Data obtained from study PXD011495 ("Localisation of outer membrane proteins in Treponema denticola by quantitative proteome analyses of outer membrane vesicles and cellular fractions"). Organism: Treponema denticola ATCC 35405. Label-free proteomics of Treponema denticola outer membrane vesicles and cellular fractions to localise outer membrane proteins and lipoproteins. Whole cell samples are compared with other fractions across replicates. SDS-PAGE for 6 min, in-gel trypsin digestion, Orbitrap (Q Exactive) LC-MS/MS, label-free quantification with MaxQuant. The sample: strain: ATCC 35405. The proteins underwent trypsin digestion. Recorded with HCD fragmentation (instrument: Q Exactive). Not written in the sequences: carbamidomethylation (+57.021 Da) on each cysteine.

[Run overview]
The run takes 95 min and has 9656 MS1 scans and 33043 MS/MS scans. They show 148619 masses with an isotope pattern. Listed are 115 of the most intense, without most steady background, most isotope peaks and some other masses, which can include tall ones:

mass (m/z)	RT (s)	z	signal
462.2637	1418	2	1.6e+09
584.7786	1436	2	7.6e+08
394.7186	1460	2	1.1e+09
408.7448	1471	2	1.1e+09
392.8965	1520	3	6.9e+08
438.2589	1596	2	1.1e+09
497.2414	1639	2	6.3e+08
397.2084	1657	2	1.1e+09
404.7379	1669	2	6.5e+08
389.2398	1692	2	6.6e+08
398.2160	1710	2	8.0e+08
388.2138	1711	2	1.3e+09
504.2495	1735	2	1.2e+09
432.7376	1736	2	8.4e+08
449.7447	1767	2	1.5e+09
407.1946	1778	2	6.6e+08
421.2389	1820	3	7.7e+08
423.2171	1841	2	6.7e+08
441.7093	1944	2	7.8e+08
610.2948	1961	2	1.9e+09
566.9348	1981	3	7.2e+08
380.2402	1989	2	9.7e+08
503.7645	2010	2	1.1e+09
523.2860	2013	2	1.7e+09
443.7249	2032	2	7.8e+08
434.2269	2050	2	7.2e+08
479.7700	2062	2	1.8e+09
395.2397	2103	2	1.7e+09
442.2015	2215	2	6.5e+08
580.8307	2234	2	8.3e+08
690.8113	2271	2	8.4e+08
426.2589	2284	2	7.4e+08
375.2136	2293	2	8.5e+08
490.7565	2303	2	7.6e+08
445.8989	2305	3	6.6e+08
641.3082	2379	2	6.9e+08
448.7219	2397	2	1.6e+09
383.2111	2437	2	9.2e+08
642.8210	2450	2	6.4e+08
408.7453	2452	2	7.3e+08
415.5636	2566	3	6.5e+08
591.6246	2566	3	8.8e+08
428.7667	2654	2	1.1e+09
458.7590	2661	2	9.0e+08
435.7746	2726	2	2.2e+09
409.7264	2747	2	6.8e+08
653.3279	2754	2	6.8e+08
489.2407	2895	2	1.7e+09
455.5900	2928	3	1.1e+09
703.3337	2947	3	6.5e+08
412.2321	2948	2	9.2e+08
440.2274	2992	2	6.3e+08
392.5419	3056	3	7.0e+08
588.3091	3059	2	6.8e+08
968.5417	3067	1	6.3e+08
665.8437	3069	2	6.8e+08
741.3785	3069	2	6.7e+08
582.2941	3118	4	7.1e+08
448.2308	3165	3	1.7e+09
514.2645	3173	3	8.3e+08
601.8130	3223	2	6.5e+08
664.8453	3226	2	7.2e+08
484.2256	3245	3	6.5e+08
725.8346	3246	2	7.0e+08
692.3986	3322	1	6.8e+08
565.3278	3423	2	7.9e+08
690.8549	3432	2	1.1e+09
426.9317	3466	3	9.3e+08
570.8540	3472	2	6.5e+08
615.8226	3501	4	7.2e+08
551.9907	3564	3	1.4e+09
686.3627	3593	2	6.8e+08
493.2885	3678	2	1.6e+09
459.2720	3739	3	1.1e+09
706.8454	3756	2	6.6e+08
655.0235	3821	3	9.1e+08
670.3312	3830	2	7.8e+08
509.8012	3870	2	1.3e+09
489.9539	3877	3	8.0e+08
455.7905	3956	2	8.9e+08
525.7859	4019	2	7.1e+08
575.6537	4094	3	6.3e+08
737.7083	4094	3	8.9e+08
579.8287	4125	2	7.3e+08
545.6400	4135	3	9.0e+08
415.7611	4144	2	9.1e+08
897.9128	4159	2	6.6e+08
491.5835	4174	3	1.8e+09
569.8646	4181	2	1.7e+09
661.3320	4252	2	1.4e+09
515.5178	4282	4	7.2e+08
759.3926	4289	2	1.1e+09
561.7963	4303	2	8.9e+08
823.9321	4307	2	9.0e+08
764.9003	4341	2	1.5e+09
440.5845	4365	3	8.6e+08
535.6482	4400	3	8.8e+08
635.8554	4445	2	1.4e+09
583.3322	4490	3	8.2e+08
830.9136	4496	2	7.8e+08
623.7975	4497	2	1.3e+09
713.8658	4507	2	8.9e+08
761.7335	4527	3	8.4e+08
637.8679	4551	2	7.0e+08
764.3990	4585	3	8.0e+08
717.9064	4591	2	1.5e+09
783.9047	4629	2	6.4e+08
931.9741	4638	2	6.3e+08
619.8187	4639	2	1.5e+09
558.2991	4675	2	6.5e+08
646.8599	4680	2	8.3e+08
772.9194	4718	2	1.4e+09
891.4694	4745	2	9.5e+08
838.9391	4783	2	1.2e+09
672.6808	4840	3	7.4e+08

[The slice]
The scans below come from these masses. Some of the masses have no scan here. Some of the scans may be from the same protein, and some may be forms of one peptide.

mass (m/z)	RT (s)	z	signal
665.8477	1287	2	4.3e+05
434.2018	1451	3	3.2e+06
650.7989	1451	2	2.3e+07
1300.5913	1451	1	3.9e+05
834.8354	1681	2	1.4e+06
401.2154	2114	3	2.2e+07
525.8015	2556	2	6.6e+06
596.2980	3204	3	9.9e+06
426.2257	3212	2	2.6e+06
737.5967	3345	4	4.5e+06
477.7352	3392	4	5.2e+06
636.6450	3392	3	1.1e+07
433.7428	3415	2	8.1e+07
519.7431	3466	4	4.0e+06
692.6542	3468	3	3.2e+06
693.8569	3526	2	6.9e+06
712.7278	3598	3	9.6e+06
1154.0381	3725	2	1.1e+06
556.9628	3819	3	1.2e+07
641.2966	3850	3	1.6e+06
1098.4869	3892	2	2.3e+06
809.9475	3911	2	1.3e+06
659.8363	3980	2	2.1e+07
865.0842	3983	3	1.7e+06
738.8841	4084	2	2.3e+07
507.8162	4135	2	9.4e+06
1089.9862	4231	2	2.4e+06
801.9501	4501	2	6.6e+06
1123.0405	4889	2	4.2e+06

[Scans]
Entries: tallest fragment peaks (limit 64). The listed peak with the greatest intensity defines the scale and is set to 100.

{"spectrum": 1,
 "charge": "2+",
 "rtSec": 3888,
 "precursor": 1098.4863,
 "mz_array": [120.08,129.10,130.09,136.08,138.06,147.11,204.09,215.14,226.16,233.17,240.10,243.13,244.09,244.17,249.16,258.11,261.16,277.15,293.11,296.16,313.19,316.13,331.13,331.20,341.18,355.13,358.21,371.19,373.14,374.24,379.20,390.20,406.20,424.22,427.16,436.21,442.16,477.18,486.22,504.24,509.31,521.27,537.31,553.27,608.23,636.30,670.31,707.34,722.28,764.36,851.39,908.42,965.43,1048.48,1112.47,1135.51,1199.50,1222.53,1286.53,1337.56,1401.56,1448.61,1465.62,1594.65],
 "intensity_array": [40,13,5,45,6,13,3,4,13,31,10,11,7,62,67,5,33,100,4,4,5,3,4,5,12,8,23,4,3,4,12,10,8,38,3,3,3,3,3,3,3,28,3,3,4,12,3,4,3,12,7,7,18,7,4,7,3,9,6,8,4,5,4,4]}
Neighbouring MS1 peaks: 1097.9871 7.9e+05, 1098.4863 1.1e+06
Peaks accounted for: 147.11 = y(1); 244.17 = y(2); 358.21 = y(3); 521.27 = y(4); 636.30 = y(5); 707.34 = y(6); 764.36 = y(7); 851.39 = y(8); 908.42 = y(9); 965.43 = y(10); 1112.47 = y(11); 1199.50 = y(12); 1286.53 = y(13); 1401.56 = y(14); 277.15 = b(2); 424.22 = b(3); 537.31 = b(4); 129.10 = y(1)-H2O; 130.09 = y(1)-NH3; 226.16 = y(2)-H2O; 341.18 = y(3)-NH3; 504.24 = y(4)-NH3; 1048.48 = y(11)-CH4SO; 1135.51 = y(12)-CH4SO; 1222.53 = y(13)-CH4SO; 1337.56 = y(14)-CH4SO; 1465.62 = y(15)-CH4SO; 1594.65 = y(16)-CH4SO; 249.16 = a(2); 509.31 = a(4); 215.14 = int(LE-CO); 233.17 = int(LF-CO); 240.10 = int(EQ-H2O); 243.13 = int(LE); 244.09 = int(QD); 258.11 = int(EQ); 261.16 = int(LF); 331.13 = int(QDS); 355.13 = int(EQD-H2O); 371.19 = int(LEQ); 373.14 = int(EQD); 374.24 = int(LFL); 390.20 = int(FLE); 486.22 = int(LEQD); 120.08 = imm(F); 136.08 = imm(Y)
Best candidate: YLFLEQDSSM[Oxidation]GGSGADYNPK at M+1 (99%)
From: Conserved domain protein (TDE_2566, Q73JZ9)

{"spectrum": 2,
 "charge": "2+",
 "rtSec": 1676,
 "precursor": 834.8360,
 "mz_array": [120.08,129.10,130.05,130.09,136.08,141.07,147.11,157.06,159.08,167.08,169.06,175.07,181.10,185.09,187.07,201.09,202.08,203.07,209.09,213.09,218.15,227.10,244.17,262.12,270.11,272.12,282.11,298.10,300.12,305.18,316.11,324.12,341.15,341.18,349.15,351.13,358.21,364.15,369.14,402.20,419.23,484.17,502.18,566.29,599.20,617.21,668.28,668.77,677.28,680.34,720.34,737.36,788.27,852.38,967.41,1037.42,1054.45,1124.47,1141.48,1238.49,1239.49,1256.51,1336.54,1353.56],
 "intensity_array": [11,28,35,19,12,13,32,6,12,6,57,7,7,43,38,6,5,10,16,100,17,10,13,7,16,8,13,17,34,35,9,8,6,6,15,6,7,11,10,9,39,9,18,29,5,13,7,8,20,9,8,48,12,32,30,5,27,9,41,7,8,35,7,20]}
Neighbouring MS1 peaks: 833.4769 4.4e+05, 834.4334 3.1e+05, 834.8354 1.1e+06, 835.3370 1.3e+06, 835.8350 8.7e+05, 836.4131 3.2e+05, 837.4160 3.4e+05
Peaks accounted for: 147.11 = y(1); 218.15 = y(2); 305.18 = y(3); 419.23 = y(4); 566.29 = y(5); 680.34 = y(6); 737.36 = y(7); 852.38 = y(8); 967.41 = y(9); 1054.45 = y(10); 1141.48 = y(11); 1256.51 = y(12); 1353.56 = y(13); 677.28 = y(13)++; 187.07 = b(2); 316.11 = b(3); 129.10 = y(1)-H2O; 130.09 = y(1)-NH3; 402.20 = y(4)-NH3; 720.34 = y(7)-NH3; 1037.42 = y(10)-NH3; 1238.49 = y(12)-H2O; 1239.49 = y(12)-NH3; 668.28 = y(13)-H2O++; 668.77 = y(13)-NH3++; 169.06 = b(2)-H2O; 298.10 = b(3)-H2O; 159.08 = a(2); 157.06 = int(SS-H2O); 175.07 = int(SS); 185.09 = int(PD-CO); 202.08 = int(NS); 203.07 = int(DS); 209.09 = int(EP-H2O); 213.09 = int(PD); 227.10 = int(EP); 262.12 = int(NF); 282.11 = int(PDS-H2O); 300.12 = int(PDS); 349.15 = int(FNS); 502.18 = int(PDSSD); 617.21 = int(PDSSDD); 120.08 = imm(F)
Best candidate: EGEPDSSDDGNFNSAK (99%)
From: Conserved domain protein (TDE_2566, Q73JZ9)

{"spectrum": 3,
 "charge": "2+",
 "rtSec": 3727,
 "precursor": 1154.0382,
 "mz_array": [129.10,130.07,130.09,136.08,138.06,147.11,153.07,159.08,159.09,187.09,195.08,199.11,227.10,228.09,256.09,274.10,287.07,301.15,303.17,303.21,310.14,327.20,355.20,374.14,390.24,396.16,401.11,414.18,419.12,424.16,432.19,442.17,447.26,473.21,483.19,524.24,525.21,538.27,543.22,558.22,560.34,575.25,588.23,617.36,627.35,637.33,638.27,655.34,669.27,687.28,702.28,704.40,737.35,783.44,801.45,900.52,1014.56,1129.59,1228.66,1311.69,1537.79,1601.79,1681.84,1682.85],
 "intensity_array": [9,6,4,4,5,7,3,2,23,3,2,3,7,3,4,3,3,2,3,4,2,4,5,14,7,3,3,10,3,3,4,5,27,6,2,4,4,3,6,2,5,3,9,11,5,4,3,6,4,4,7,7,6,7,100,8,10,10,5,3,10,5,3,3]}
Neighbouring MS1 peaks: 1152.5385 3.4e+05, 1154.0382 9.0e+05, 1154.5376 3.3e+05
Peaks accounted for: 147.11 = y(1); 303.21 = y(3); 390.24 = y(4); 447.26 = y(5); 560.34 = y(6); 617.36 = y(7); 704.40 = y(8); 801.45 = y(9); 900.52 = y(10); 1014.56 = y(11); 1129.59 = y(12); 1228.66 = y(13); 1601.79 = y(16); 129.10 = y(1)-H2O; 130.09 = y(1)-NH3; 783.44 = y(9)-H2O; 1311.69 = y(14)-CH4SO; 1537.79 = y(16)-CH4SO; 1681.84 = y(18)-CH4SO; 256.09 = b(3)-H2O; 442.17 = b(4)-H2O; 543.22 = b(5)-H2O; 687.28 = b(7)-H2O; 159.08 = a(2); 199.11 = int(PE-CO); 227.10 = int(PE); 301.15 = int(GSGV); 355.20 = int(PSGI); 374.14 = int(PEM[Oxidation]); 432.19 = int(GSWT); 473.21 = int(PEM[Oxidation]V); 588.23 = int(PEM[Oxidation]VD); 702.28 = int(PEM[Oxidation]VDN); 159.09 = imm(W); 1682.85 = y(18)-CH4SO 13C
Best candidate: EGSWTGSPEM[Oxidation]VDNVPSGIGSGVK at M+1 (98%)
From: Conserved domain protein (TDE_2566, Q73JZ9)

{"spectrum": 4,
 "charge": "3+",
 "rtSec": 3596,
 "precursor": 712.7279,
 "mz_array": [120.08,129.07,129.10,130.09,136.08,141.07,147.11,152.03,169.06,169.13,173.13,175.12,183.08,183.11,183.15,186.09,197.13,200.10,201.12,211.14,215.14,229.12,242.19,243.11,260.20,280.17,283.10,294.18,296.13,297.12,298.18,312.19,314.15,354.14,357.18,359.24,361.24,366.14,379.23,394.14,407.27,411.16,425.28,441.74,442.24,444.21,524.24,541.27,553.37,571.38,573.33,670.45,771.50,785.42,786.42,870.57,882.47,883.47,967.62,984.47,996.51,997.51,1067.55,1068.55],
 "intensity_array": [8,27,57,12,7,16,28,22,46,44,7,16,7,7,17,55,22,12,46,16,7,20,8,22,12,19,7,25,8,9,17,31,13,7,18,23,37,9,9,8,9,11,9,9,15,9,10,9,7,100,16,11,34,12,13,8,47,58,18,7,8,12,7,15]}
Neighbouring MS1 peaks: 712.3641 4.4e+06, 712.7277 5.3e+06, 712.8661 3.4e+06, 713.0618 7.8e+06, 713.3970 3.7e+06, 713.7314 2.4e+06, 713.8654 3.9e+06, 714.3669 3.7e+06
Peaks accounted for: 147.11 = y(1); 260.20 = y(2); 361.24 = y(3); 571.38 = y(5); 670.45 = y(6); 771.50 = y(7); 870.57 = y(8); 967.62 = y(9); 186.09 = b(2); 243.11 = b(3); 129.10 = y(1)-H2O; 130.09 = y(1)-NH3; 242.19 = y(2)-H2O; 553.37 = y(5)-H2O; 169.06 = b(2)-NH3; 283.10 = b(4)-NH3; 411.16 = b(5)-NH3; 280.17 = int(PVT-H2O); 294.18 = int(PIT-H2O); 298.18 = int(PVT); 312.19 = int(PIT); 314.15 = int(QAN); 425.28 = int(PITL); 444.21 = int(KEGE)
Best candidate: GQGGQANLKEGEPVTVPITLK (99%)
From: Conserved domain protein (TDE_2566, Q73JZ9)
Probable second peptide in the scan: DLQANPPDVDALR/2 at m/z 712.36, with 175.12 = y(1); 229.12 = b(2); 357.18 = b(3); 359.24 = y(3); 573.33 = y(5); 785.42 = y(7); 882.47 = y(8); 996.51 = y(9); 1067.55 = y(10)

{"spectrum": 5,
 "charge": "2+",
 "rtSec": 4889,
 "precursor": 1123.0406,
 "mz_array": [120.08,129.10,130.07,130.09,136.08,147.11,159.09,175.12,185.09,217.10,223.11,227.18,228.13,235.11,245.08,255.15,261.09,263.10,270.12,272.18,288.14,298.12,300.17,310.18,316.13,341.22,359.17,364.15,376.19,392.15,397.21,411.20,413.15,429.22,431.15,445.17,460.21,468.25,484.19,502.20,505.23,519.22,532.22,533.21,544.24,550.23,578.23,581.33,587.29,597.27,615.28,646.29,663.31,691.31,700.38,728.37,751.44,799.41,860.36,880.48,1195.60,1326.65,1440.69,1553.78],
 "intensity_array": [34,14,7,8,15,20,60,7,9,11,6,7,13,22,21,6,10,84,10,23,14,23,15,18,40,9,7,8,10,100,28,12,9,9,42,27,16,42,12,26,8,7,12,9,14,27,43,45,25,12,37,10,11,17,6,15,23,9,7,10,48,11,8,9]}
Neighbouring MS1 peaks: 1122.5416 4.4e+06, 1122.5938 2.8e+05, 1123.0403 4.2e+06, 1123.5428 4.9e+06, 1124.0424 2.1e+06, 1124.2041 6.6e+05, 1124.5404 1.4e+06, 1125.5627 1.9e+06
Peaks accounted for: 147.11 = y(1); 310.18 = y(2); 397.21 = y(3); 468.25 = y(4); 581.33 = y(5); 751.44 = y(7); 880.48 = y(8); 1195.60 = y(11); 1326.65 = y(12); 1440.69 = y(13); 1553.78 = y(14); 263.10 = b(2); 392.15 = b(3); 578.23 = b(4); 691.31 = b(5); 129.10 = y(1)-H2O; 130.09 = y(1)-NH3; 235.11 = a(2); 364.15 = a(3); 550.23 = a(4); 663.31 = a(5); 185.09 = int(PS); 227.18 = int(IL); 228.13 = int(LN); 245.08 = int(DE); 261.09 = int(ME); 272.18 = int(WI-CO); 288.14 = int(EW-CO); 298.12 = int(EW-H2O); 300.17 = int(WI); 316.13 = int(EW); 341.22 = int(ILN); 411.20 = int(EWI-H2O); 413.15 = int(DEW-H2O); 429.22 = int(EWI); 431.15 = int(DEW); 445.17 = int(PSME); 502.20 = int(PSMEG); 544.24 = int(DEWI); 615.28 = int(PSMEGI); 120.08 = imm(F); 136.08 = imm(Y); 159.09 = imm(W)
Best candidate: FDEWILNMPSMEGIIASYK at M+1 (99%)
From: Conserved domain protein (TDE_2566, Q73JZ9)

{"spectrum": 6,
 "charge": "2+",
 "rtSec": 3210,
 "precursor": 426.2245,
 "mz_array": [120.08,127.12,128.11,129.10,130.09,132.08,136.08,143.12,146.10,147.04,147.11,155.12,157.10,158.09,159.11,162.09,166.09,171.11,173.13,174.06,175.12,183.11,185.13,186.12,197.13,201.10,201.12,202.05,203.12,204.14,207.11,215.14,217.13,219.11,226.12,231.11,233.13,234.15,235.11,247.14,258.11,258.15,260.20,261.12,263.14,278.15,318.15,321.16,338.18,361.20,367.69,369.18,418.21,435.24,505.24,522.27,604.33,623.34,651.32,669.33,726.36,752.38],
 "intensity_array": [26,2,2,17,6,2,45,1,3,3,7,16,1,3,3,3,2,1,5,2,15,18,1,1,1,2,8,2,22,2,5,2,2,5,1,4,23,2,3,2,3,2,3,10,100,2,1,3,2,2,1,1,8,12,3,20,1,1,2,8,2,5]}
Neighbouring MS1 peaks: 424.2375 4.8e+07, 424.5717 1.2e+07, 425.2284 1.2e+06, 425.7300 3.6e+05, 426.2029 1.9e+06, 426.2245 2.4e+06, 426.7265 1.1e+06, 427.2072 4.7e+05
Peaks accounted for: 175.12 = y(1); 338.18 = y(2); 435.24 = y(3); 522.27 = y(4); 669.33 = y(5); 726.36 = y(6); 183.11 = b(2); 158.09 = y(1)-NH3; 321.16 = y(2)-NH3; 418.21 = y(3)-NH3; 505.24 = y(4)-NH3; 651.32 = y(5)-H2O; 155.12 = a(2); 120.08 = imm(F); 136.08 = imm(Y)
Best candidate: [Delta:H(2)C(2)]-VGFSPYR (85%)
From: Conserved domain protein (TDE_2566, Q73JZ9)

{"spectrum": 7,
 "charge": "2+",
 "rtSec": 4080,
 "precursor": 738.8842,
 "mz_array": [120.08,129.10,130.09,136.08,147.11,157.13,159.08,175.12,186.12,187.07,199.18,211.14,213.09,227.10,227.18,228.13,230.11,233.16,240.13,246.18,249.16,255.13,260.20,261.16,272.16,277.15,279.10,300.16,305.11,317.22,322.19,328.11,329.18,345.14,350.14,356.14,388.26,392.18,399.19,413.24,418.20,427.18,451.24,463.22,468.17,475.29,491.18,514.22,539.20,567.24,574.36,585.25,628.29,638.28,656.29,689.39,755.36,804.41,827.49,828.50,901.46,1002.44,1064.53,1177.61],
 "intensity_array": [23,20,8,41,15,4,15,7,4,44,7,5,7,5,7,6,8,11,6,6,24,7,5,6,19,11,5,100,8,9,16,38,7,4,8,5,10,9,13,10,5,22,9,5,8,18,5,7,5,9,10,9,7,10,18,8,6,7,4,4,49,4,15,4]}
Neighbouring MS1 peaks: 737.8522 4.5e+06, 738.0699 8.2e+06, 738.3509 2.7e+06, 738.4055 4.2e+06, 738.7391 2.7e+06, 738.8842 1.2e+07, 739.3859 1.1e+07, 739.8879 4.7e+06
Peaks accounted for: 147.11 = y(1); 246.18 = y(2); 317.22 = y(3); 388.26 = y(4); 475.29 = y(5); 574.36 = y(6); 689.39 = y(7); 804.41 = y(8); 901.46 = y(9); 451.24 = y(9)++; 1064.53 = y(10); 1177.61 = y(11); 187.07 = b(2); 300.16 = b(3); 413.24 = b(4); 129.10 = y(1)-H2O; 130.09 = y(1)-NH3; 159.08 = a(2); 272.16 = a(3); 199.18 = int(IL-CO); 213.09 = int(PD); 227.18 = int(IL); 230.11 = int(SAA); 249.16 = int(LY-CO); 277.15 = int(LY); 328.11 = int(PDD); 329.18 = int(VSAA); 427.18 = int(PDDV); 491.18 = int(YPDD); 514.22 = int(PDDVS); 585.25 = int(PDDVSA); 136.08 = imm(Y)
Best candidate: DAILYPDDVSAAVK (99%)
From: Conserved domain protein (TDE_2566, Q73JZ9)

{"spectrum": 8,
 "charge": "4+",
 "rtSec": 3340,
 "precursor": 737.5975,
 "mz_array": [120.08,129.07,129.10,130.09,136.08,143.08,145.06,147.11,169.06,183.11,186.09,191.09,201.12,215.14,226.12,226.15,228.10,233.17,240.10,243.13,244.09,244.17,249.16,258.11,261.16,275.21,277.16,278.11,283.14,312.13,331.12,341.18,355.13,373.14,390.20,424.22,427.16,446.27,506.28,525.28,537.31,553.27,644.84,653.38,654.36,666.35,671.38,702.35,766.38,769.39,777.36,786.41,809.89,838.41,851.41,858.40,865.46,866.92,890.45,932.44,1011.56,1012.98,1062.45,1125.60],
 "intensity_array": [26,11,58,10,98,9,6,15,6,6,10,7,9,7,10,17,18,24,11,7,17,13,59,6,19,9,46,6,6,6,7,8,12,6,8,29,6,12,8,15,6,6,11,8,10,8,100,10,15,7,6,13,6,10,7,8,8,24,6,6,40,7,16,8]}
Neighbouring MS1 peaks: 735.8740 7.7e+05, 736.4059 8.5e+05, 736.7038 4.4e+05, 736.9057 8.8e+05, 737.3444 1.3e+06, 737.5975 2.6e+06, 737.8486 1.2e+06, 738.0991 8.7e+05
Peaks accounted for: 147.11 = y(1); 275.21 = y(2); 446.27 = y(4); 671.38 = y(6); 786.41 = y(7); 1011.56 = y(9); 506.28 = y(9)++; 1125.60 = y(10); 644.84 = y(11)++; 702.35 = y(12)++; 766.38 = y(14)++; 809.89 = y(15)++; 838.41 = y(16)++; 866.92 = y(17)++; 932.44 = y(18)++; 277.16 = b(2); 424.22 = b(3); 537.31 = b(4); 666.35 = b(5); 129.10 = y(1)-H2O; 130.09 = y(1)-NH3; 654.36 = y(6)-NH3; 769.39 = y(7)-NH3; 858.40 = y(17)-NH3++; 249.16 = a(2); 129.07 = int(GA); 145.06 = int(GS); 186.09 = int(QG); 215.14 = int(LE-CO); 226.12 = int(PQ); 226.15 = int(PK); 233.17 = int(LF-CO); 240.10 = int(EQ-H2O); 243.13 = int(LE); 244.09 = int(QD); 258.11 = int(EQ); 261.16 = int(LF); 278.11 = int(YN); 283.14 = int(PQG); 331.12 = int(QDS); 341.18 = int(PKD); 390.20 = int(FLE); 525.28 = int(PQGNK); 120.08 = imm(F); 136.08 = imm(Y)
Best candidate: YLFLEQDSSMGGSGADYNPKDPQGNKK at M+1 (99%)
From: Conserved domain protein (TDE_2566, Q73JZ9)

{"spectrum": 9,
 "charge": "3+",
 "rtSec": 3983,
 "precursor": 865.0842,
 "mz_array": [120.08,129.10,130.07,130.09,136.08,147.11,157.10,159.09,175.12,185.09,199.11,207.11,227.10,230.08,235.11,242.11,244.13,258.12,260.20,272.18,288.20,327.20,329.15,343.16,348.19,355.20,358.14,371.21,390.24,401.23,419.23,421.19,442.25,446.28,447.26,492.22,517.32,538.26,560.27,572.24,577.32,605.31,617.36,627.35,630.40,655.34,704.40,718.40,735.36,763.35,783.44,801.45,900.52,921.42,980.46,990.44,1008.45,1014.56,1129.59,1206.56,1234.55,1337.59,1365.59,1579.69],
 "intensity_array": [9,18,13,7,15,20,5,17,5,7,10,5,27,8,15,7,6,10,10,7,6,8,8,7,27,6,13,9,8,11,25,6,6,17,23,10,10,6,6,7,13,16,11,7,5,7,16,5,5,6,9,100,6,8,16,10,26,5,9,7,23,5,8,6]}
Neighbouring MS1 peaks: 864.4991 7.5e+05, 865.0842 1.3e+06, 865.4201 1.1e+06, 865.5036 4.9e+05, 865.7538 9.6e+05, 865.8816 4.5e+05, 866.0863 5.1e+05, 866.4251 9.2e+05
Peaks accounted for: 147.11 = y(1); 390.24 = y(4); 447.26 = y(5); 617.36 = y(7); 704.40 = y(8); 801.45 = y(9); 401.23 = y(9)++; 900.52 = y(10); 1014.56 = y(11); 1129.59 = y(12); 763.35 = b(6); 921.42 = b(8); 1008.45 = b(9); 1234.55 = b(11); 1365.59 = b(12); 1579.69 = b(14); 129.10 = y(1)-H2O; 130.09 = y(1)-NH3; 783.44 = y(9)-H2O; 442.25 = y(10)-NH3++; 990.44 = b(9)-H2O; 735.36 = a(6); 980.46 = a(9); 1206.56 = a(11); 1337.59 = a(12); 157.10 = int(GV); 185.09 = int(SP); 199.11 = int(PE-CO); 227.10 = int(PE); 230.08 = int(DN); 242.11 = int(GSP); 244.13 = int(SGV); 329.15 = int(VDN); 343.16 = int(TGSP); 355.20 = int(PSGI); 358.14 = int(PEM); 572.24 = int(PEMVD); 120.08 = imm(F); 159.09 = imm(W)
Best candidate: FREGSWTGSPEMVDNVPSGIGSGVK (99%)
From: Conserved domain protein (TDE_2566, Q73JZ9)

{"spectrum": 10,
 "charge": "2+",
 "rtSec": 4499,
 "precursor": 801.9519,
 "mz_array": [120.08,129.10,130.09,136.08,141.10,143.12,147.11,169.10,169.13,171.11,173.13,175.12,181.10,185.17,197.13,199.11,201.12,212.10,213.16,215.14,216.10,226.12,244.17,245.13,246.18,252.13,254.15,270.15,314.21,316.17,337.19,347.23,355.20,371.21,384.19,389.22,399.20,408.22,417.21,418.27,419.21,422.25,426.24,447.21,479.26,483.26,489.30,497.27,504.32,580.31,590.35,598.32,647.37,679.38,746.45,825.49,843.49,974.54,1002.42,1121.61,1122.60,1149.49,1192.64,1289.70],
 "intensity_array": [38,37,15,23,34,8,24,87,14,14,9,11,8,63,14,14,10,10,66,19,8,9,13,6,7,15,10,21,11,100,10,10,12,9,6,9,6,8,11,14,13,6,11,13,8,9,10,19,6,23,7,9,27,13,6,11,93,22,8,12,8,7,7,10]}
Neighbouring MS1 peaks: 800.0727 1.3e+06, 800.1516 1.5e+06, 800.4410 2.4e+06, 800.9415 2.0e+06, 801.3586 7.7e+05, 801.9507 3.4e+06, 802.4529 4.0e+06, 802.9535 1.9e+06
Peaks accounted for: 147.11 = y(1); 246.18 = y(2); 347.23 = y(3); 418.27 = y(4); 489.30 = y(5); 590.35 = y(6); 647.37 = y(7); 746.45 = y(8); 843.49 = y(9); 422.25 = y(9)++; 974.54 = y(10); 1121.61 = y(11); 1192.64 = y(12); 1289.70 = y(13); 213.16 = b(2); 314.21 = b(3); 129.10 = y(1)-H2O; 130.09 = y(1)-NH3; 825.49 = y(9)-H2O; 479.26 = y(10)-NH3++; 185.17 = a(2); 252.13 = int(TPA-H2O); 254.15 = int(PVG); 270.15 = int(TPA); 316.17 = int(PAF); 355.20 = int(PVGT); 417.21 = int(TPAF); 426.24 = int(PVGTA); 447.21 = int(PAFM); 497.27 = int(PVGTAA); 120.08 = imm(F)
Best candidate: VLTPAFMPVGTAATVK (99%)
From: Queuine tRNA-ribosyltransferase (tgt, Q73QK5)

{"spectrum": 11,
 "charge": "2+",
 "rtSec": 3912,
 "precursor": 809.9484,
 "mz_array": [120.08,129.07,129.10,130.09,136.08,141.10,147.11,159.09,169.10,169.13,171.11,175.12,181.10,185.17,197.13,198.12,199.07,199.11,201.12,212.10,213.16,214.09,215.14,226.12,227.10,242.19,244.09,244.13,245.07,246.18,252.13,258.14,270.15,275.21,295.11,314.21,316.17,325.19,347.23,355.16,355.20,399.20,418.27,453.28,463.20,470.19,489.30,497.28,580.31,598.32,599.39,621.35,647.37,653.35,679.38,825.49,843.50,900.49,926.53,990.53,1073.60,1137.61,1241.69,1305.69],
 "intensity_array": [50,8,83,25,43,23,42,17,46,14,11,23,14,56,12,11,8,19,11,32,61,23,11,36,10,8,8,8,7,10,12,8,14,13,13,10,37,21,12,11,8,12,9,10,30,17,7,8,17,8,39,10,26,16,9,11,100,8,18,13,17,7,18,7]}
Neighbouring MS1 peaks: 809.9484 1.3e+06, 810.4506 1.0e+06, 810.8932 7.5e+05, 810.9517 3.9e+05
Against scan 10, this peptide measures about 15.99 Da heavier. The peaks in common include that scan's b(3), y(1), y(2), y(3), y(4), y(5), y(7) and y(9). Shifted by that mass: scan 10's y(10) to 990.53, y(11) to 1137.61, y(13) to 1305.69.
Peaks accounted for: 147.11 = y(1); 246.18 = y(2); 347.23 = y(3); 418.27 = y(4); 489.30 = y(5); 647.37 = y(7); 843.50 = y(9); 990.53 = y(10); 1137.61 = y(11); 1305.69 = y(13); 653.35 = y(13)++; 213.16 = b(2); 314.21 = b(3); 129.10 = y(1)-H2O; 130.09 = y(1)-NH3; 825.49 = y(9)-H2O; 926.53 = y(10)-CH4SO; 1073.60 = y(11)-CH4SO; 1241.69 = y(13)-CH4SO; 621.35 = y(13)-CH4SO++; 185.17 = a(2); 226.12 = int(TAA-H2O); 244.13 = int(TAA); 252.13 = int(TPA-H2O); 258.14 = int(VGT); 270.15 = int(TPA); 316.17 = int(PAF); 355.20 = int(PVGT); 463.20 = int(PAFM[Oxidation]); 497.28 = int(PVGTAA); 120.08 = imm(F)
Best candidate: VLTPAFM[Oxidation]PVGTAATVK (99%)
From: Queuine tRNA-ribosyltransferase (tgt, Q73QK5)

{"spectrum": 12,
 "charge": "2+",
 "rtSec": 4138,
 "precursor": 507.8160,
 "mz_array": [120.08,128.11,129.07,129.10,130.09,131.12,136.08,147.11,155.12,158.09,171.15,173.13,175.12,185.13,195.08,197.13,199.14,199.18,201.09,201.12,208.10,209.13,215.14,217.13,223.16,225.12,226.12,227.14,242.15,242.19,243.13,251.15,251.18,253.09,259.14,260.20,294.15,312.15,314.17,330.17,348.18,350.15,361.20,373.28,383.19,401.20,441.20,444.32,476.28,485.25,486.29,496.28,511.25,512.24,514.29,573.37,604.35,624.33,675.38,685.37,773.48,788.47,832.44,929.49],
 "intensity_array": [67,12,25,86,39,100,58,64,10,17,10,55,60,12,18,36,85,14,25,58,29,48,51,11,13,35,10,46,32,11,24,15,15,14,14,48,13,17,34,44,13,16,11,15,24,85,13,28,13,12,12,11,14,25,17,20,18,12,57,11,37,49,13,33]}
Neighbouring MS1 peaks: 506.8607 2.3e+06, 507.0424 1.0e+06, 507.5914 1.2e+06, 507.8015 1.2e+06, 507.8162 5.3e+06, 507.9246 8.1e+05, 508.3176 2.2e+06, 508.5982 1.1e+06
Peaks accounted for: 147.11 = y(1); 260.20 = y(2); 373.28 = y(3); 444.32 = y(4); 573.37 = y(5); 773.48 = y(7); 242.15 = b(2); 129.10 = y(1)-H2O; 130.09 = y(1)-NH3; 242.19 = y(2)-H2O; 225.12 = b(2)-NH3; 312.15 = b(3)-NH3; 624.33 = b(6)-H2O
Best candidate: LQSLEAILK (99%)
From: Queuine tRNA-ribosyltransferase (tgt, Q73QK5)

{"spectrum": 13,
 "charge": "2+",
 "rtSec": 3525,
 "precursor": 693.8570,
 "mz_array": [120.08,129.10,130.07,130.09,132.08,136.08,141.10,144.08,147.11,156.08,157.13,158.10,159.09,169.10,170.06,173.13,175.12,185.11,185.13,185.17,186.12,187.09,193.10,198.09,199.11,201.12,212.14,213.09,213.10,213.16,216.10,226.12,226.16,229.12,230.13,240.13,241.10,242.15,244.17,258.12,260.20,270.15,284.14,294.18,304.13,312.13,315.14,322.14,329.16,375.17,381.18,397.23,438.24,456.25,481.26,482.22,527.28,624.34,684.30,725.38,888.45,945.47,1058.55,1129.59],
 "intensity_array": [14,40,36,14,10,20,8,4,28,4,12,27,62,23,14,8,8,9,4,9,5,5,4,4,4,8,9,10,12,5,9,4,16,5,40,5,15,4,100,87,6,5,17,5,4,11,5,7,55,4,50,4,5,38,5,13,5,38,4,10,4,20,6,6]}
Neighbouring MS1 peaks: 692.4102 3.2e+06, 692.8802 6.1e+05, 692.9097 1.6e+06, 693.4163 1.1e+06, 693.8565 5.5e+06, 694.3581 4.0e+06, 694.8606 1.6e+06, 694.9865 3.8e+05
Peaks accounted for: 147.11 = y(1); 244.17 = y(2); 456.25 = y(4); 527.28 = y(5); 624.34 = y(6); 725.38 = y(7); 888.45 = y(8); 945.47 = y(9); 1058.55 = y(10); 1129.59 = y(11); 258.12 = b(2); 329.16 = b(3); 129.10 = y(1)-H2O; 130.09 = y(1)-NH3; 226.16 = y(2)-H2O; 438.24 = y(4)-H2O; 230.13 = a(2); 141.10 = int(PA-CO); 157.13 = int(AI-CO); 169.10 = int(PA); 185.13 = int(AI); 199.11 = int(TP); 213.09 = int(PD); 242.15 = int(AIG); 270.15 = int(TPA); 304.13 = int(GYT-H2O); 322.14 = int(GYT); 381.18 = int(PAPD); 136.08 = imm(Y); 159.09 = imm(W)
Best candidate: WAAIGYTPAPDPK (99%)
From: Conserved domain protein (TDE_2566, Q73JZ9)

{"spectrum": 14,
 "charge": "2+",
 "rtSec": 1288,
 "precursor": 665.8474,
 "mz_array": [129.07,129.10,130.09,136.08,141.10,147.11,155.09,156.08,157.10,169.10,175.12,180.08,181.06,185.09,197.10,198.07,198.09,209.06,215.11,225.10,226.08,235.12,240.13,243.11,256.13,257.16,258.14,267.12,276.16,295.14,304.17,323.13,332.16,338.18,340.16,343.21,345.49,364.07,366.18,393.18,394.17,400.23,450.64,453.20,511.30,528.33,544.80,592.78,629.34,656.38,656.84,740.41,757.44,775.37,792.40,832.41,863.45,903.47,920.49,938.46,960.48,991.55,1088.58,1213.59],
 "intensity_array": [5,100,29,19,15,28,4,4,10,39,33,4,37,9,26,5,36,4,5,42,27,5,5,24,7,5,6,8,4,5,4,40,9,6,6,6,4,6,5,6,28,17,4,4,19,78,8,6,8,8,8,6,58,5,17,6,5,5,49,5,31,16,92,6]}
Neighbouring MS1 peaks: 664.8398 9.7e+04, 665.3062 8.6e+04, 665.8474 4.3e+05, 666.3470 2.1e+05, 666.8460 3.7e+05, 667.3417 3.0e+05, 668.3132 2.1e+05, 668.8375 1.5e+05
Peaks accounted for: 147.11 = y(1); 528.33 = y(5); 656.38 = y(6); 757.44 = y(7); 920.49 = y(8); 1088.58 = y(10); 544.80 = y(10)++; 243.11 = b(2); 340.16 = b(3); 129.10 = y(1)-H2O; 130.09 = y(1)-NH3; 343.21 = y(3)-NH3; 511.30 = y(5)-NH3; 740.41 = y(7)-NH3; 903.47 = y(8)-NH3; 225.10 = b(2)-H2O; 226.08 = b(2)-NH3; 323.13 = b(3)-NH3; 393.18 = b(4)-H2O; 394.17 = b(4)-NH3; 215.11 = a(2); 656.84 = p-H2O++; 129.07 = int(AG); 141.10 = int(PA-CO); 169.10 = int(PA); 332.16 = int(PAY); 136.08 = imm(Y)
Best candidate: QNPAYTQPAGRK (99%)
From: Conserved domain protein (TDE_2566, Q73JZ9)

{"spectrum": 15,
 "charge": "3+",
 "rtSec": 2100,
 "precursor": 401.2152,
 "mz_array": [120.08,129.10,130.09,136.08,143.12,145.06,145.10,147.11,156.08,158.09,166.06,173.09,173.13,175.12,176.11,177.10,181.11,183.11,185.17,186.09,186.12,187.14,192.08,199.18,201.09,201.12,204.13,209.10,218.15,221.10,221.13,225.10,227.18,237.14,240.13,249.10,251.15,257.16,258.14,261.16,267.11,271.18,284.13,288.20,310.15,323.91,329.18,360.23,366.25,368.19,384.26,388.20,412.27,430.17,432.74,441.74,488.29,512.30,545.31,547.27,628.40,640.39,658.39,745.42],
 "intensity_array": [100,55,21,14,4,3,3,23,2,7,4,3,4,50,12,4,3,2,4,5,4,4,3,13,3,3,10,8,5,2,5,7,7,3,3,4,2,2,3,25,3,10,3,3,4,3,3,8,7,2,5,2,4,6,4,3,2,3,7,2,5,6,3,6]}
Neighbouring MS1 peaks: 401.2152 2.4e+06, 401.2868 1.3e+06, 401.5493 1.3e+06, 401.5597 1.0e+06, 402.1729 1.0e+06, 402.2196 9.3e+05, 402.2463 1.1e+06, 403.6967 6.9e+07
Peaks accounted for: 147.11 = y(1); 204.13 = y(2); 261.16 = y(3); 360.23 = y(4); 488.29 = y(6); 545.31 = y(7); 658.39 = y(8); 745.42 = y(9); 441.74 = y(10)++; 129.10 = y(1)-H2O; 130.09 = y(1)-NH3; 186.12 = y(2)-H2O; 432.74 = y(10)-H2O++; 221.13 = a(2); 186.09 = int(GGA); 240.13 = int(SLG-H2O); 258.14 = int(SLG); 310.15 = int(TAH); 120.08 = imm(F)
Best candidate: FTAHSLGGAVGGK (99%)
From: Conserved domain protein (TDE_2566, Q73JZ9)

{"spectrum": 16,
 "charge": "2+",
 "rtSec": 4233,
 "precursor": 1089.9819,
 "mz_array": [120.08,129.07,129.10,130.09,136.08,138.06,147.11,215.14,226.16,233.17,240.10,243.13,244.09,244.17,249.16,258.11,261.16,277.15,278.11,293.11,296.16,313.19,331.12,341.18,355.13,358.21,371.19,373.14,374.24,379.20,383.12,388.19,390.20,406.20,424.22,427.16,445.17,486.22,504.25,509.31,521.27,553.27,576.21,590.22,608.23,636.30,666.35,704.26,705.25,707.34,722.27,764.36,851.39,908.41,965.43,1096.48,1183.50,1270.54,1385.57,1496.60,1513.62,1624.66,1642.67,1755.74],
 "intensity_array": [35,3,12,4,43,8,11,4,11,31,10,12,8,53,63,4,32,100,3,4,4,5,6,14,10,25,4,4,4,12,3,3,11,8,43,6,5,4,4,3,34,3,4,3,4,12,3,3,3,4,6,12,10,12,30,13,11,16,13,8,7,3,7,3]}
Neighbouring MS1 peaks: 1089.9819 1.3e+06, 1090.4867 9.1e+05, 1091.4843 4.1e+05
Peaks accounted for: 147.11 = y(1); 244.17 = y(2); 358.21 = y(3); 521.27 = y(4); 636.30 = y(5); 707.34 = y(6); 764.36 = y(7); 851.39 = y(8); 908.41 = y(9); 965.43 = y(10); 1096.48 = y(11); 1183.50 = y(12); 1270.54 = y(13); 1385.57 = y(14); 1513.62 = y(15); 1642.67 = y(16); 1755.74 = y(17); 277.15 = b(2); 424.22 = b(3); 666.35 = b(5); 129.10 = y(1)-H2O; 130.09 = y(1)-NH3; 226.16 = y(2)-H2O; 341.18 = y(3)-NH3; 504.25 = y(4)-NH3; 1496.60 = y(15)-NH3; 1624.66 = y(16)-H2O; 249.16 = a(2); 129.07 = int(GA); 215.14 = int(LE-CO); 233.17 = int(LF-CO); 240.10 = int(EQ-H2O); 243.13 = int(LE); 244.09 = int(QD); 258.11 = int(EQ); 261.16 = int(LF); 278.11 = int(YN); 331.12 = int(QDS); 355.13 = int(EQD-H2O); 371.19 = int(LEQ); 373.14 = int(EQD); 374.24 = int(LFL); 390.20 = int(FLE); 486.22 = int(LEQD); 120.08 = imm(F); 136.08 = imm(Y)
Best candidate: YLFLEQDSSMGGSGADYNPK (90%)
From: Conserved domain protein (TDE_2566, Q73JZ9)

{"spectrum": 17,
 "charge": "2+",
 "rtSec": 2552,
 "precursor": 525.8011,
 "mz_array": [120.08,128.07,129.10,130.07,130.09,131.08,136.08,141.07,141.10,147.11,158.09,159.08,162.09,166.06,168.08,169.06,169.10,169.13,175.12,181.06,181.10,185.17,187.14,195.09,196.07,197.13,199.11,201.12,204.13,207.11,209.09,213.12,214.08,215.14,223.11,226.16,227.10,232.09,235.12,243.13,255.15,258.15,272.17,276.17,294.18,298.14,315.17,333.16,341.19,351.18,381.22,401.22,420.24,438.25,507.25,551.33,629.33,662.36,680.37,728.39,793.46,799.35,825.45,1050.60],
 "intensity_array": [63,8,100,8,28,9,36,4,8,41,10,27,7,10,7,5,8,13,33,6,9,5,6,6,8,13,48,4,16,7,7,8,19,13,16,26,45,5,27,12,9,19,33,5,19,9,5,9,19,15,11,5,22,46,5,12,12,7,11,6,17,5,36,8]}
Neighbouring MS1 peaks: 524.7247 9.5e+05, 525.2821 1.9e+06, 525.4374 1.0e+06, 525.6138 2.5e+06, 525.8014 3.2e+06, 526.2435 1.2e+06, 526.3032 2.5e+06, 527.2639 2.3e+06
Peaks accounted for: 147.11 = y(1); 204.13 = y(2); 341.19 = y(3); 438.25 = y(4); 551.33 = y(5); 276.17 = y(5)++; 680.37 = y(6); 793.46 = y(7); 159.08 = b(2); 258.15 = b(3); 129.10 = y(1)-H2O; 130.09 = y(1)-NH3; 420.24 = y(4)-H2O; 662.36 = y(6)-H2O; 141.07 = b(2)-H2O; 131.08 = a(2); 1050.60 = p
Best candidate: TGVLELPHGK (99%)
From: Queuine tRNA-ribosyltransferase (tgt, Q73QK5)

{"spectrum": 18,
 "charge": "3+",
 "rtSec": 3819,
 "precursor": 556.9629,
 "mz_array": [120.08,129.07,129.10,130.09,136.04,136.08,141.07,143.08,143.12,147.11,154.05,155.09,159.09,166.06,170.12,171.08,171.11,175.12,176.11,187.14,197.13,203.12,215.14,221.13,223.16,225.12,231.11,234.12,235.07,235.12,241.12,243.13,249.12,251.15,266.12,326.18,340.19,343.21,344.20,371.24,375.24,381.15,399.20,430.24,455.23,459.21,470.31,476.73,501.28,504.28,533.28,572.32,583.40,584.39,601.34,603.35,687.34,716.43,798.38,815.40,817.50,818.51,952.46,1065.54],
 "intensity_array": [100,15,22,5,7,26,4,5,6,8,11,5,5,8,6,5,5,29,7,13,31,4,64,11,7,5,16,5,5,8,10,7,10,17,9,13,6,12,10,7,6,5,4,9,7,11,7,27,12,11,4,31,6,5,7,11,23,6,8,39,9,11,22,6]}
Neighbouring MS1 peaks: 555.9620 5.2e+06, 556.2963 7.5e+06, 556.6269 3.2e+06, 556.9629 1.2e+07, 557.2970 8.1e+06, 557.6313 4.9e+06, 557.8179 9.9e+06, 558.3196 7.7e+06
Peaks accounted for: 175.12 = y(1); 343.21 = y(3); 430.24 = y(4); 501.28 = y(5); 572.32 = y(6); 687.34 = y(7); 815.40 = y(8); 952.46 = y(9); 476.73 = y(9)++; 1065.54 = y(10); 533.28 = y(10)++; 243.13 = b(2); 326.18 = y(3)-NH3; 798.38 = y(8)-NH3; 399.20 = y(8)-H2O++; 225.12 = b(2)-H2O; 215.14 = a(2); 143.08 = int(AA); 221.13 = int(FT-CO); 223.16 = int(LH-CO); 231.11 = int(FT-H2O); 249.12 = int(FT); 251.15 = int(LH); 266.12 = int(HQ); 381.15 = int(HQD); 120.08 = imm(F)
Best candidate: EIFTLLHQDAASPAR (99%)
From: Queuine tRNA-ribosyltransferase (tgt, Q73QK5)

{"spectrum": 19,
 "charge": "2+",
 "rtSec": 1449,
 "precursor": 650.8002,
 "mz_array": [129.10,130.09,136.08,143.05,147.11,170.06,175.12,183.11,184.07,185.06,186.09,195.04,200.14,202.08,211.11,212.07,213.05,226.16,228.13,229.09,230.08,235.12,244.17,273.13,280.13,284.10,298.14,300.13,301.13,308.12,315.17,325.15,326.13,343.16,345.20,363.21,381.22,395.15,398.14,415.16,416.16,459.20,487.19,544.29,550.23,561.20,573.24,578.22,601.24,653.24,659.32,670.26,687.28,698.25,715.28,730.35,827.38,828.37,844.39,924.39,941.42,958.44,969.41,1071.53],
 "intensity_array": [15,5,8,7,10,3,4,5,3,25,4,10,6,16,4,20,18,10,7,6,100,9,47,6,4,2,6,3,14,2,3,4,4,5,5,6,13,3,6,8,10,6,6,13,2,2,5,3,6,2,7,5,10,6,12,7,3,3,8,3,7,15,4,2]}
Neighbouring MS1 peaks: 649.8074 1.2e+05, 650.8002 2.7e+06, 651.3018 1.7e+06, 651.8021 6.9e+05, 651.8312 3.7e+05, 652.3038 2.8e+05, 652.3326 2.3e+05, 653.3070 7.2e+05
Peaks accounted for: 147.11 = y(1); 244.17 = y(2); 381.22 = y(3); 544.29 = y(4); 659.32 = y(5); 730.35 = y(6); 844.39 = y(7); 958.44 = y(8); 1071.53 = y(9); 230.08 = b(2); 343.16 = b(3); 129.10 = y(1)-H2O; 130.09 = y(1)-NH3; 226.16 = y(2)-H2O; 363.21 = y(3)-H2O; 827.38 = y(7)-NH3; 941.42 = y(8)-NH3; 212.07 = b(2)-H2O; 213.05 = b(2)-NH3; 325.15 = b(3)-H2O; 326.13 = b(3)-NH3; 202.08 = a(2); 315.17 = a(3); 186.09 = int(NA); 200.14 = int(NI-CO); 228.13 = int(NI); 229.09 = int(NN); 235.12 = int(HP); 273.13 = int(YH-CO); 300.13 = int(NNA); 301.13 = int(YH); 415.16 = int(NNAD); 416.16 = int(DYH); 487.19 = int(ADYH); 136.08 = imm(Y)
Best candidate: DNINNADYHPK (99%)
From: Conserved domain protein (TDE_2566, Q73JZ9)

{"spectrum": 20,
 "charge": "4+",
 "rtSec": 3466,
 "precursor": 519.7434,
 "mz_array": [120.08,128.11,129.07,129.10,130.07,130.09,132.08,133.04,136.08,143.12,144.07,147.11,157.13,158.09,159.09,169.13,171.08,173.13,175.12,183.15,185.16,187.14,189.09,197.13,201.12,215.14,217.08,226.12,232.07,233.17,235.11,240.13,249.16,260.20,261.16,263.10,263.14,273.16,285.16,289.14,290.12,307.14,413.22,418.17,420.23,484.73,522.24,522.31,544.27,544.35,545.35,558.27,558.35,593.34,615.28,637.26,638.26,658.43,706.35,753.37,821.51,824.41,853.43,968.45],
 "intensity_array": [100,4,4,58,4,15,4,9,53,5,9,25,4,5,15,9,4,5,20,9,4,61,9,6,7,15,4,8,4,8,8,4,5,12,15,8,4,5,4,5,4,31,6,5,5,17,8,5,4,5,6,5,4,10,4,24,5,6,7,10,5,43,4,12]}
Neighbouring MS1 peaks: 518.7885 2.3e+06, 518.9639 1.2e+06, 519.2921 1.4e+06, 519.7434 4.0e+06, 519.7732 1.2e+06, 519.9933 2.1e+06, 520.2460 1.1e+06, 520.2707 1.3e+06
Peaks accounted for: 147.11 = y(1); 307.14 = y(2); 522.24 = y(4); 637.26 = y(5); 706.35 = b(5); 853.43 = b(6); 968.45 = b(7); 484.73 = b(7)++; 558.27 = b(8)++; 615.28 = b(9)++; 129.10 = y(1)-H2O; 130.09 = y(1)-NH3; 289.14 = y(2)-H2O; 290.12 = y(2)-NH3; 418.17 = y(3)-NH3; 120.08 = imm(F); 133.04 = imm(C(cam)); 136.08 = imm(Y)
Best candidate: RKEYEFDFNPIDSQCK (99%)
From: Queuine tRNA-ribosyltransferase (tgt, Q73QK5)

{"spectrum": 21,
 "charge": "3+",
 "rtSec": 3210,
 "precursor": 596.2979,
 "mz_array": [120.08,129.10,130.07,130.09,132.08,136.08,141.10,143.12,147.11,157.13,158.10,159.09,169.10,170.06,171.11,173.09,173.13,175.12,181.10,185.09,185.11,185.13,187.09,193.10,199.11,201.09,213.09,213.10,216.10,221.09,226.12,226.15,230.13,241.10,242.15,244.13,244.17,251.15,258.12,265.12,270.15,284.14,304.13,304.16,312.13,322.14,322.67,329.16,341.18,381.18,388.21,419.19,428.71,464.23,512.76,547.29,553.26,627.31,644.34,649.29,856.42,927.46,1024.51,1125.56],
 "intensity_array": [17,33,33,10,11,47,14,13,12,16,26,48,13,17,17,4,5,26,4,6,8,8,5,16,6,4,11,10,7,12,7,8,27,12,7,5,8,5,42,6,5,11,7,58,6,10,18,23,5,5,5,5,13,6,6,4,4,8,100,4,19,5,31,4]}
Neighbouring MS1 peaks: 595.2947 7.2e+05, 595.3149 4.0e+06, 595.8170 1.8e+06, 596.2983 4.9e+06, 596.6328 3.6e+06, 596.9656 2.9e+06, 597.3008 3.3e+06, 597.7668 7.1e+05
Against scan 13, the neutral mass is about 400.17 Da heavier. The peaks in common include that scan's b(2) and b(3). Shifted by that mass: scan 13's y(1) to 547.29 (y(4) here), y(2) to 644.34 (y(5) here), y(4) to 856.42 (y(7) here), y(5) to 927.46 (y(8) here), y(6) to 1024.51 (y(9) here).
Peaks accounted for: 175.12 = y(1); 304.16 = y(2); 419.19 = y(3); 547.29 = y(4); 644.34 = y(5); 322.67 = y(5)++; 856.42 = y(7); 428.71 = y(7)++; 927.46 = y(8); 464.23 = y(8)++; 1024.51 = y(9); 512.76 = y(9)++; 1125.56 = y(10); 258.12 = b(2); 329.16 = b(3); 627.31 = y(5)-NH3; 230.13 = a(2); 141.10 = int(PA-CO); 143.12 = int(IG-CO); 157.13 = int(AI-CO); 169.10 = int(PA); 171.11 = int(IG); 181.10 = int(TP-H2O); 185.09 = int(PD-CO); 185.13 = int(AI); 193.10 = int(GY-CO); 199.11 = int(TP); 213.09 = int(PD); 221.09 = int(GY); 226.15 = int(PK); 242.15 = int(AIG); 244.13 = int(KD); 265.12 = int(YT); 270.15 = int(TPA); 304.13 = int(GYT-H2O); 322.14 = int(GYT); 341.18 = int(DPK); 381.18 = int(PAPD); 553.26 = int(PDPKD); 136.08 = imm(Y); 159.09 = imm(W)
Best candidate: WAAIGYTPAPDPKDER (99%)
From: Conserved domain protein (TDE_2566, Q73JZ9)

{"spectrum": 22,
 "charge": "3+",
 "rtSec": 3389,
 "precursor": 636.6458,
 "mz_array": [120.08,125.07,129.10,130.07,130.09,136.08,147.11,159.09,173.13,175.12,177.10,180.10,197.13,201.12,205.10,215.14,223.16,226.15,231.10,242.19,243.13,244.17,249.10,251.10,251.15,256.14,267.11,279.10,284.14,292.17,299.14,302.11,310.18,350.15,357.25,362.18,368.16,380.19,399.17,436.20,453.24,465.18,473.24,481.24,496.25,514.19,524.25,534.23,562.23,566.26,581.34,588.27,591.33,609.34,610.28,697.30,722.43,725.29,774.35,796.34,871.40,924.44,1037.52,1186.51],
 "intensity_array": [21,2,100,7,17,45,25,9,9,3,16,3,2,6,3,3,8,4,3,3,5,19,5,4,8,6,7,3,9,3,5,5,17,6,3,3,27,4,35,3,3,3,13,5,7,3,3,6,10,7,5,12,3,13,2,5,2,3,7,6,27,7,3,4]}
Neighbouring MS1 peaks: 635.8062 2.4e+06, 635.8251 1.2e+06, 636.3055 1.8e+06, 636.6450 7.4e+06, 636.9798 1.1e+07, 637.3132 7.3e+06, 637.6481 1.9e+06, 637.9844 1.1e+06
Peaks accounted for: 147.11 = y(1); 310.18 = y(2); 473.24 = y(3); 588.27 = y(4); 774.35 = y(5); 871.40 = y(6); 436.20 = y(6)++; 1186.51 = y(9); 242.19 = b(2); 609.34 = b(5); 1037.52 = b(9); 129.10 = y(1)-H2O; 130.09 = y(1)-NH3; 292.17 = y(2)-H2O; 591.33 = b(5)-H2O; 453.24 = b(8)-NH3++; 581.34 = a(5); 350.15 = int(TEH-H2O); 362.18 = int(EHI-H2O); 368.16 = int(TEH); 380.19 = int(EHI); 399.17 = int(DPW); 465.18 = int(WDY); 481.24 = int(TEHI); 496.25 = int(KTEH); 514.19 = int(DPWD); 562.23 = int(PWDY); 725.29 = int(PWDYY); 136.08 = imm(Y); 159.09 = imm(W)
Best candidate: IKTEHIEADPWDYYK (99%)
From: Conserved domain protein (TDE_2566, Q73JZ9)

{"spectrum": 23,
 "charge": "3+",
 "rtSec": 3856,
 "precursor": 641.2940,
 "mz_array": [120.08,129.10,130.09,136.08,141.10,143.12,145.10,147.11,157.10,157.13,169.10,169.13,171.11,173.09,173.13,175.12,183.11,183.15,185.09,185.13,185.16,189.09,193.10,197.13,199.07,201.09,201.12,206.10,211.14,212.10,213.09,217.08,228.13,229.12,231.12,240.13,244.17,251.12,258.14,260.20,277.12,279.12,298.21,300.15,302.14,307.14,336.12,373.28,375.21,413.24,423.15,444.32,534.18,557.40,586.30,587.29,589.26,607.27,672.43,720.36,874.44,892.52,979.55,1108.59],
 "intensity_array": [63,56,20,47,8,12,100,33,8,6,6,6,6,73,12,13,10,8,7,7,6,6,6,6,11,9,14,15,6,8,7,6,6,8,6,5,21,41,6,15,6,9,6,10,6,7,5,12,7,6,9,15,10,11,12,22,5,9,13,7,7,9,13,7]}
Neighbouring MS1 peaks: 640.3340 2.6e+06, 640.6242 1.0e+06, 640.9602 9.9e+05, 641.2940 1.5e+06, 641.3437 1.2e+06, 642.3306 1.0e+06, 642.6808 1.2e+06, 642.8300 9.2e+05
Peaks accounted for: 147.11 = y(1); 307.14 = y(2); 258.14 = b(2); 129.10 = y(1)-H2O; 130.09 = y(1)-NH3; 240.13 = b(2)-H2O; 120.08 = imm(F); 136.08 = imm(Y)
Best candidate: KEYEFDFNPIDSQCK at M+2 (25%)
From: Queuine tRNA-ribosyltransferase (tgt, Q73QK5), if the peptide is right

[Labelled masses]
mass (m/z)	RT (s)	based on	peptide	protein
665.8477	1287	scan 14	QNPAYTQPAGRK	Conserved domain protein (Q73JZ9)
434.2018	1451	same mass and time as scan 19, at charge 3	DNINNADYHPK	Conserved domain protein (Q73JZ9)
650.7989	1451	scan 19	DNINNADYHPK	Conserved domain protein (Q73JZ9)
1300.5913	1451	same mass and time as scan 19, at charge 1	DNINNADYHPK	Conserved domain protein (Q73JZ9)
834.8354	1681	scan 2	EGEPDSSDDGNFNSAK	Conserved domain protein (Q73JZ9)
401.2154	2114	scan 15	FTAHSLGGAVGGK	Conserved domain protein (Q73JZ9)
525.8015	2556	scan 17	TGVLELPHGK	tgt
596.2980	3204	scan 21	WAAIGYTPAPDPKDER	Conserved domain protein (Q73JZ9)
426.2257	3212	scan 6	[Delta:H(2)C(2)]-VGFSPYR	Conserved domain protein (Q73JZ9)
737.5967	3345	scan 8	YLFLEQDSSMGGSGADYNPKDPQGNKK at M+1	Conserved domain protein (Q73JZ9)
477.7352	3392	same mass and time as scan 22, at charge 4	IKTEHIEADPWDYYK	Conserved domain protein (Q73JZ9)
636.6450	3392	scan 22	IKTEHIEADPWDYYK	Conserved domain protein (Q73JZ9)
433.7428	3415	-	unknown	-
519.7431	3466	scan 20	RKEYEFDFNPIDSQCK	tgt
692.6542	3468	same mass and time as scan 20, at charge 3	RKEYEFDFNPIDSQCK	tgt
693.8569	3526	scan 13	WAAIGYTPAPDPK	Conserved domain protein (Q73JZ9)
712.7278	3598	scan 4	GQGGQANLKEGEPVTVPITLK	Conserved domain protein (Q73JZ9)
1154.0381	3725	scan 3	EGSWTGSPEM[Oxidation]VDNVPSGIGSGVK at M+1	Conserved domain protein (Q73JZ9)
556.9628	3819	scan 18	EIFTLLHQDAASPAR	tgt
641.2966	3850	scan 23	KEYEFDFNPIDSQCK at M+2 (only a guess)	tgt, if the peptide is right
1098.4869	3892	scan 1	YLFLEQDSSM[Oxidation]GGSGADYNPK at M+1	Conserved domain protein (Q73JZ9)
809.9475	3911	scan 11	VLTPAFM[Oxidation]PVGTAATVK	tgt
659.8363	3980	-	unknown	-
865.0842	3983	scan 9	FREGSWTGSPEMVDNVPSGIGSGVK	Conserved domain protein (Q73JZ9)
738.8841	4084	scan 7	DAILYPDDVSAAVK	Conserved domain protein (Q73JZ9)
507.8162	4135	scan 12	LQSLEAILK	tgt
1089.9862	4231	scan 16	YLFLEQDSSMGGSGADYNPK	Conserved domain protein (Q73JZ9)
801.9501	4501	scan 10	VLTPAFMPVGTAATVK	tgt
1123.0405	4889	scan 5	FDEWILNMPSMEGIIASYK at M+1	Conserved domain protein (Q73JZ9)

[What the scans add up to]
- Scans 1, 2, 3, 4, 5, 6, 7, 8, 9, 13, 14, 15, 16, 19, 21 and 22: 15 peptides of Conserved domain protein (TDE_2566, Q73JZ9). These scans cover residues 74-87, 102-122, 134-160, 165-239, 256-271, 277-289, 366-388 and 392-398 of its 951 residues.
- Scans 10, 11, 12, 17, 18 and 20: 5 peptides of Queuine tRNA-ribosyltransferase (tgt, Q73QK5). These scans cover residues 6-46, 205-213 and 297-312 of its 379 residues. Scan 23 may belong here too.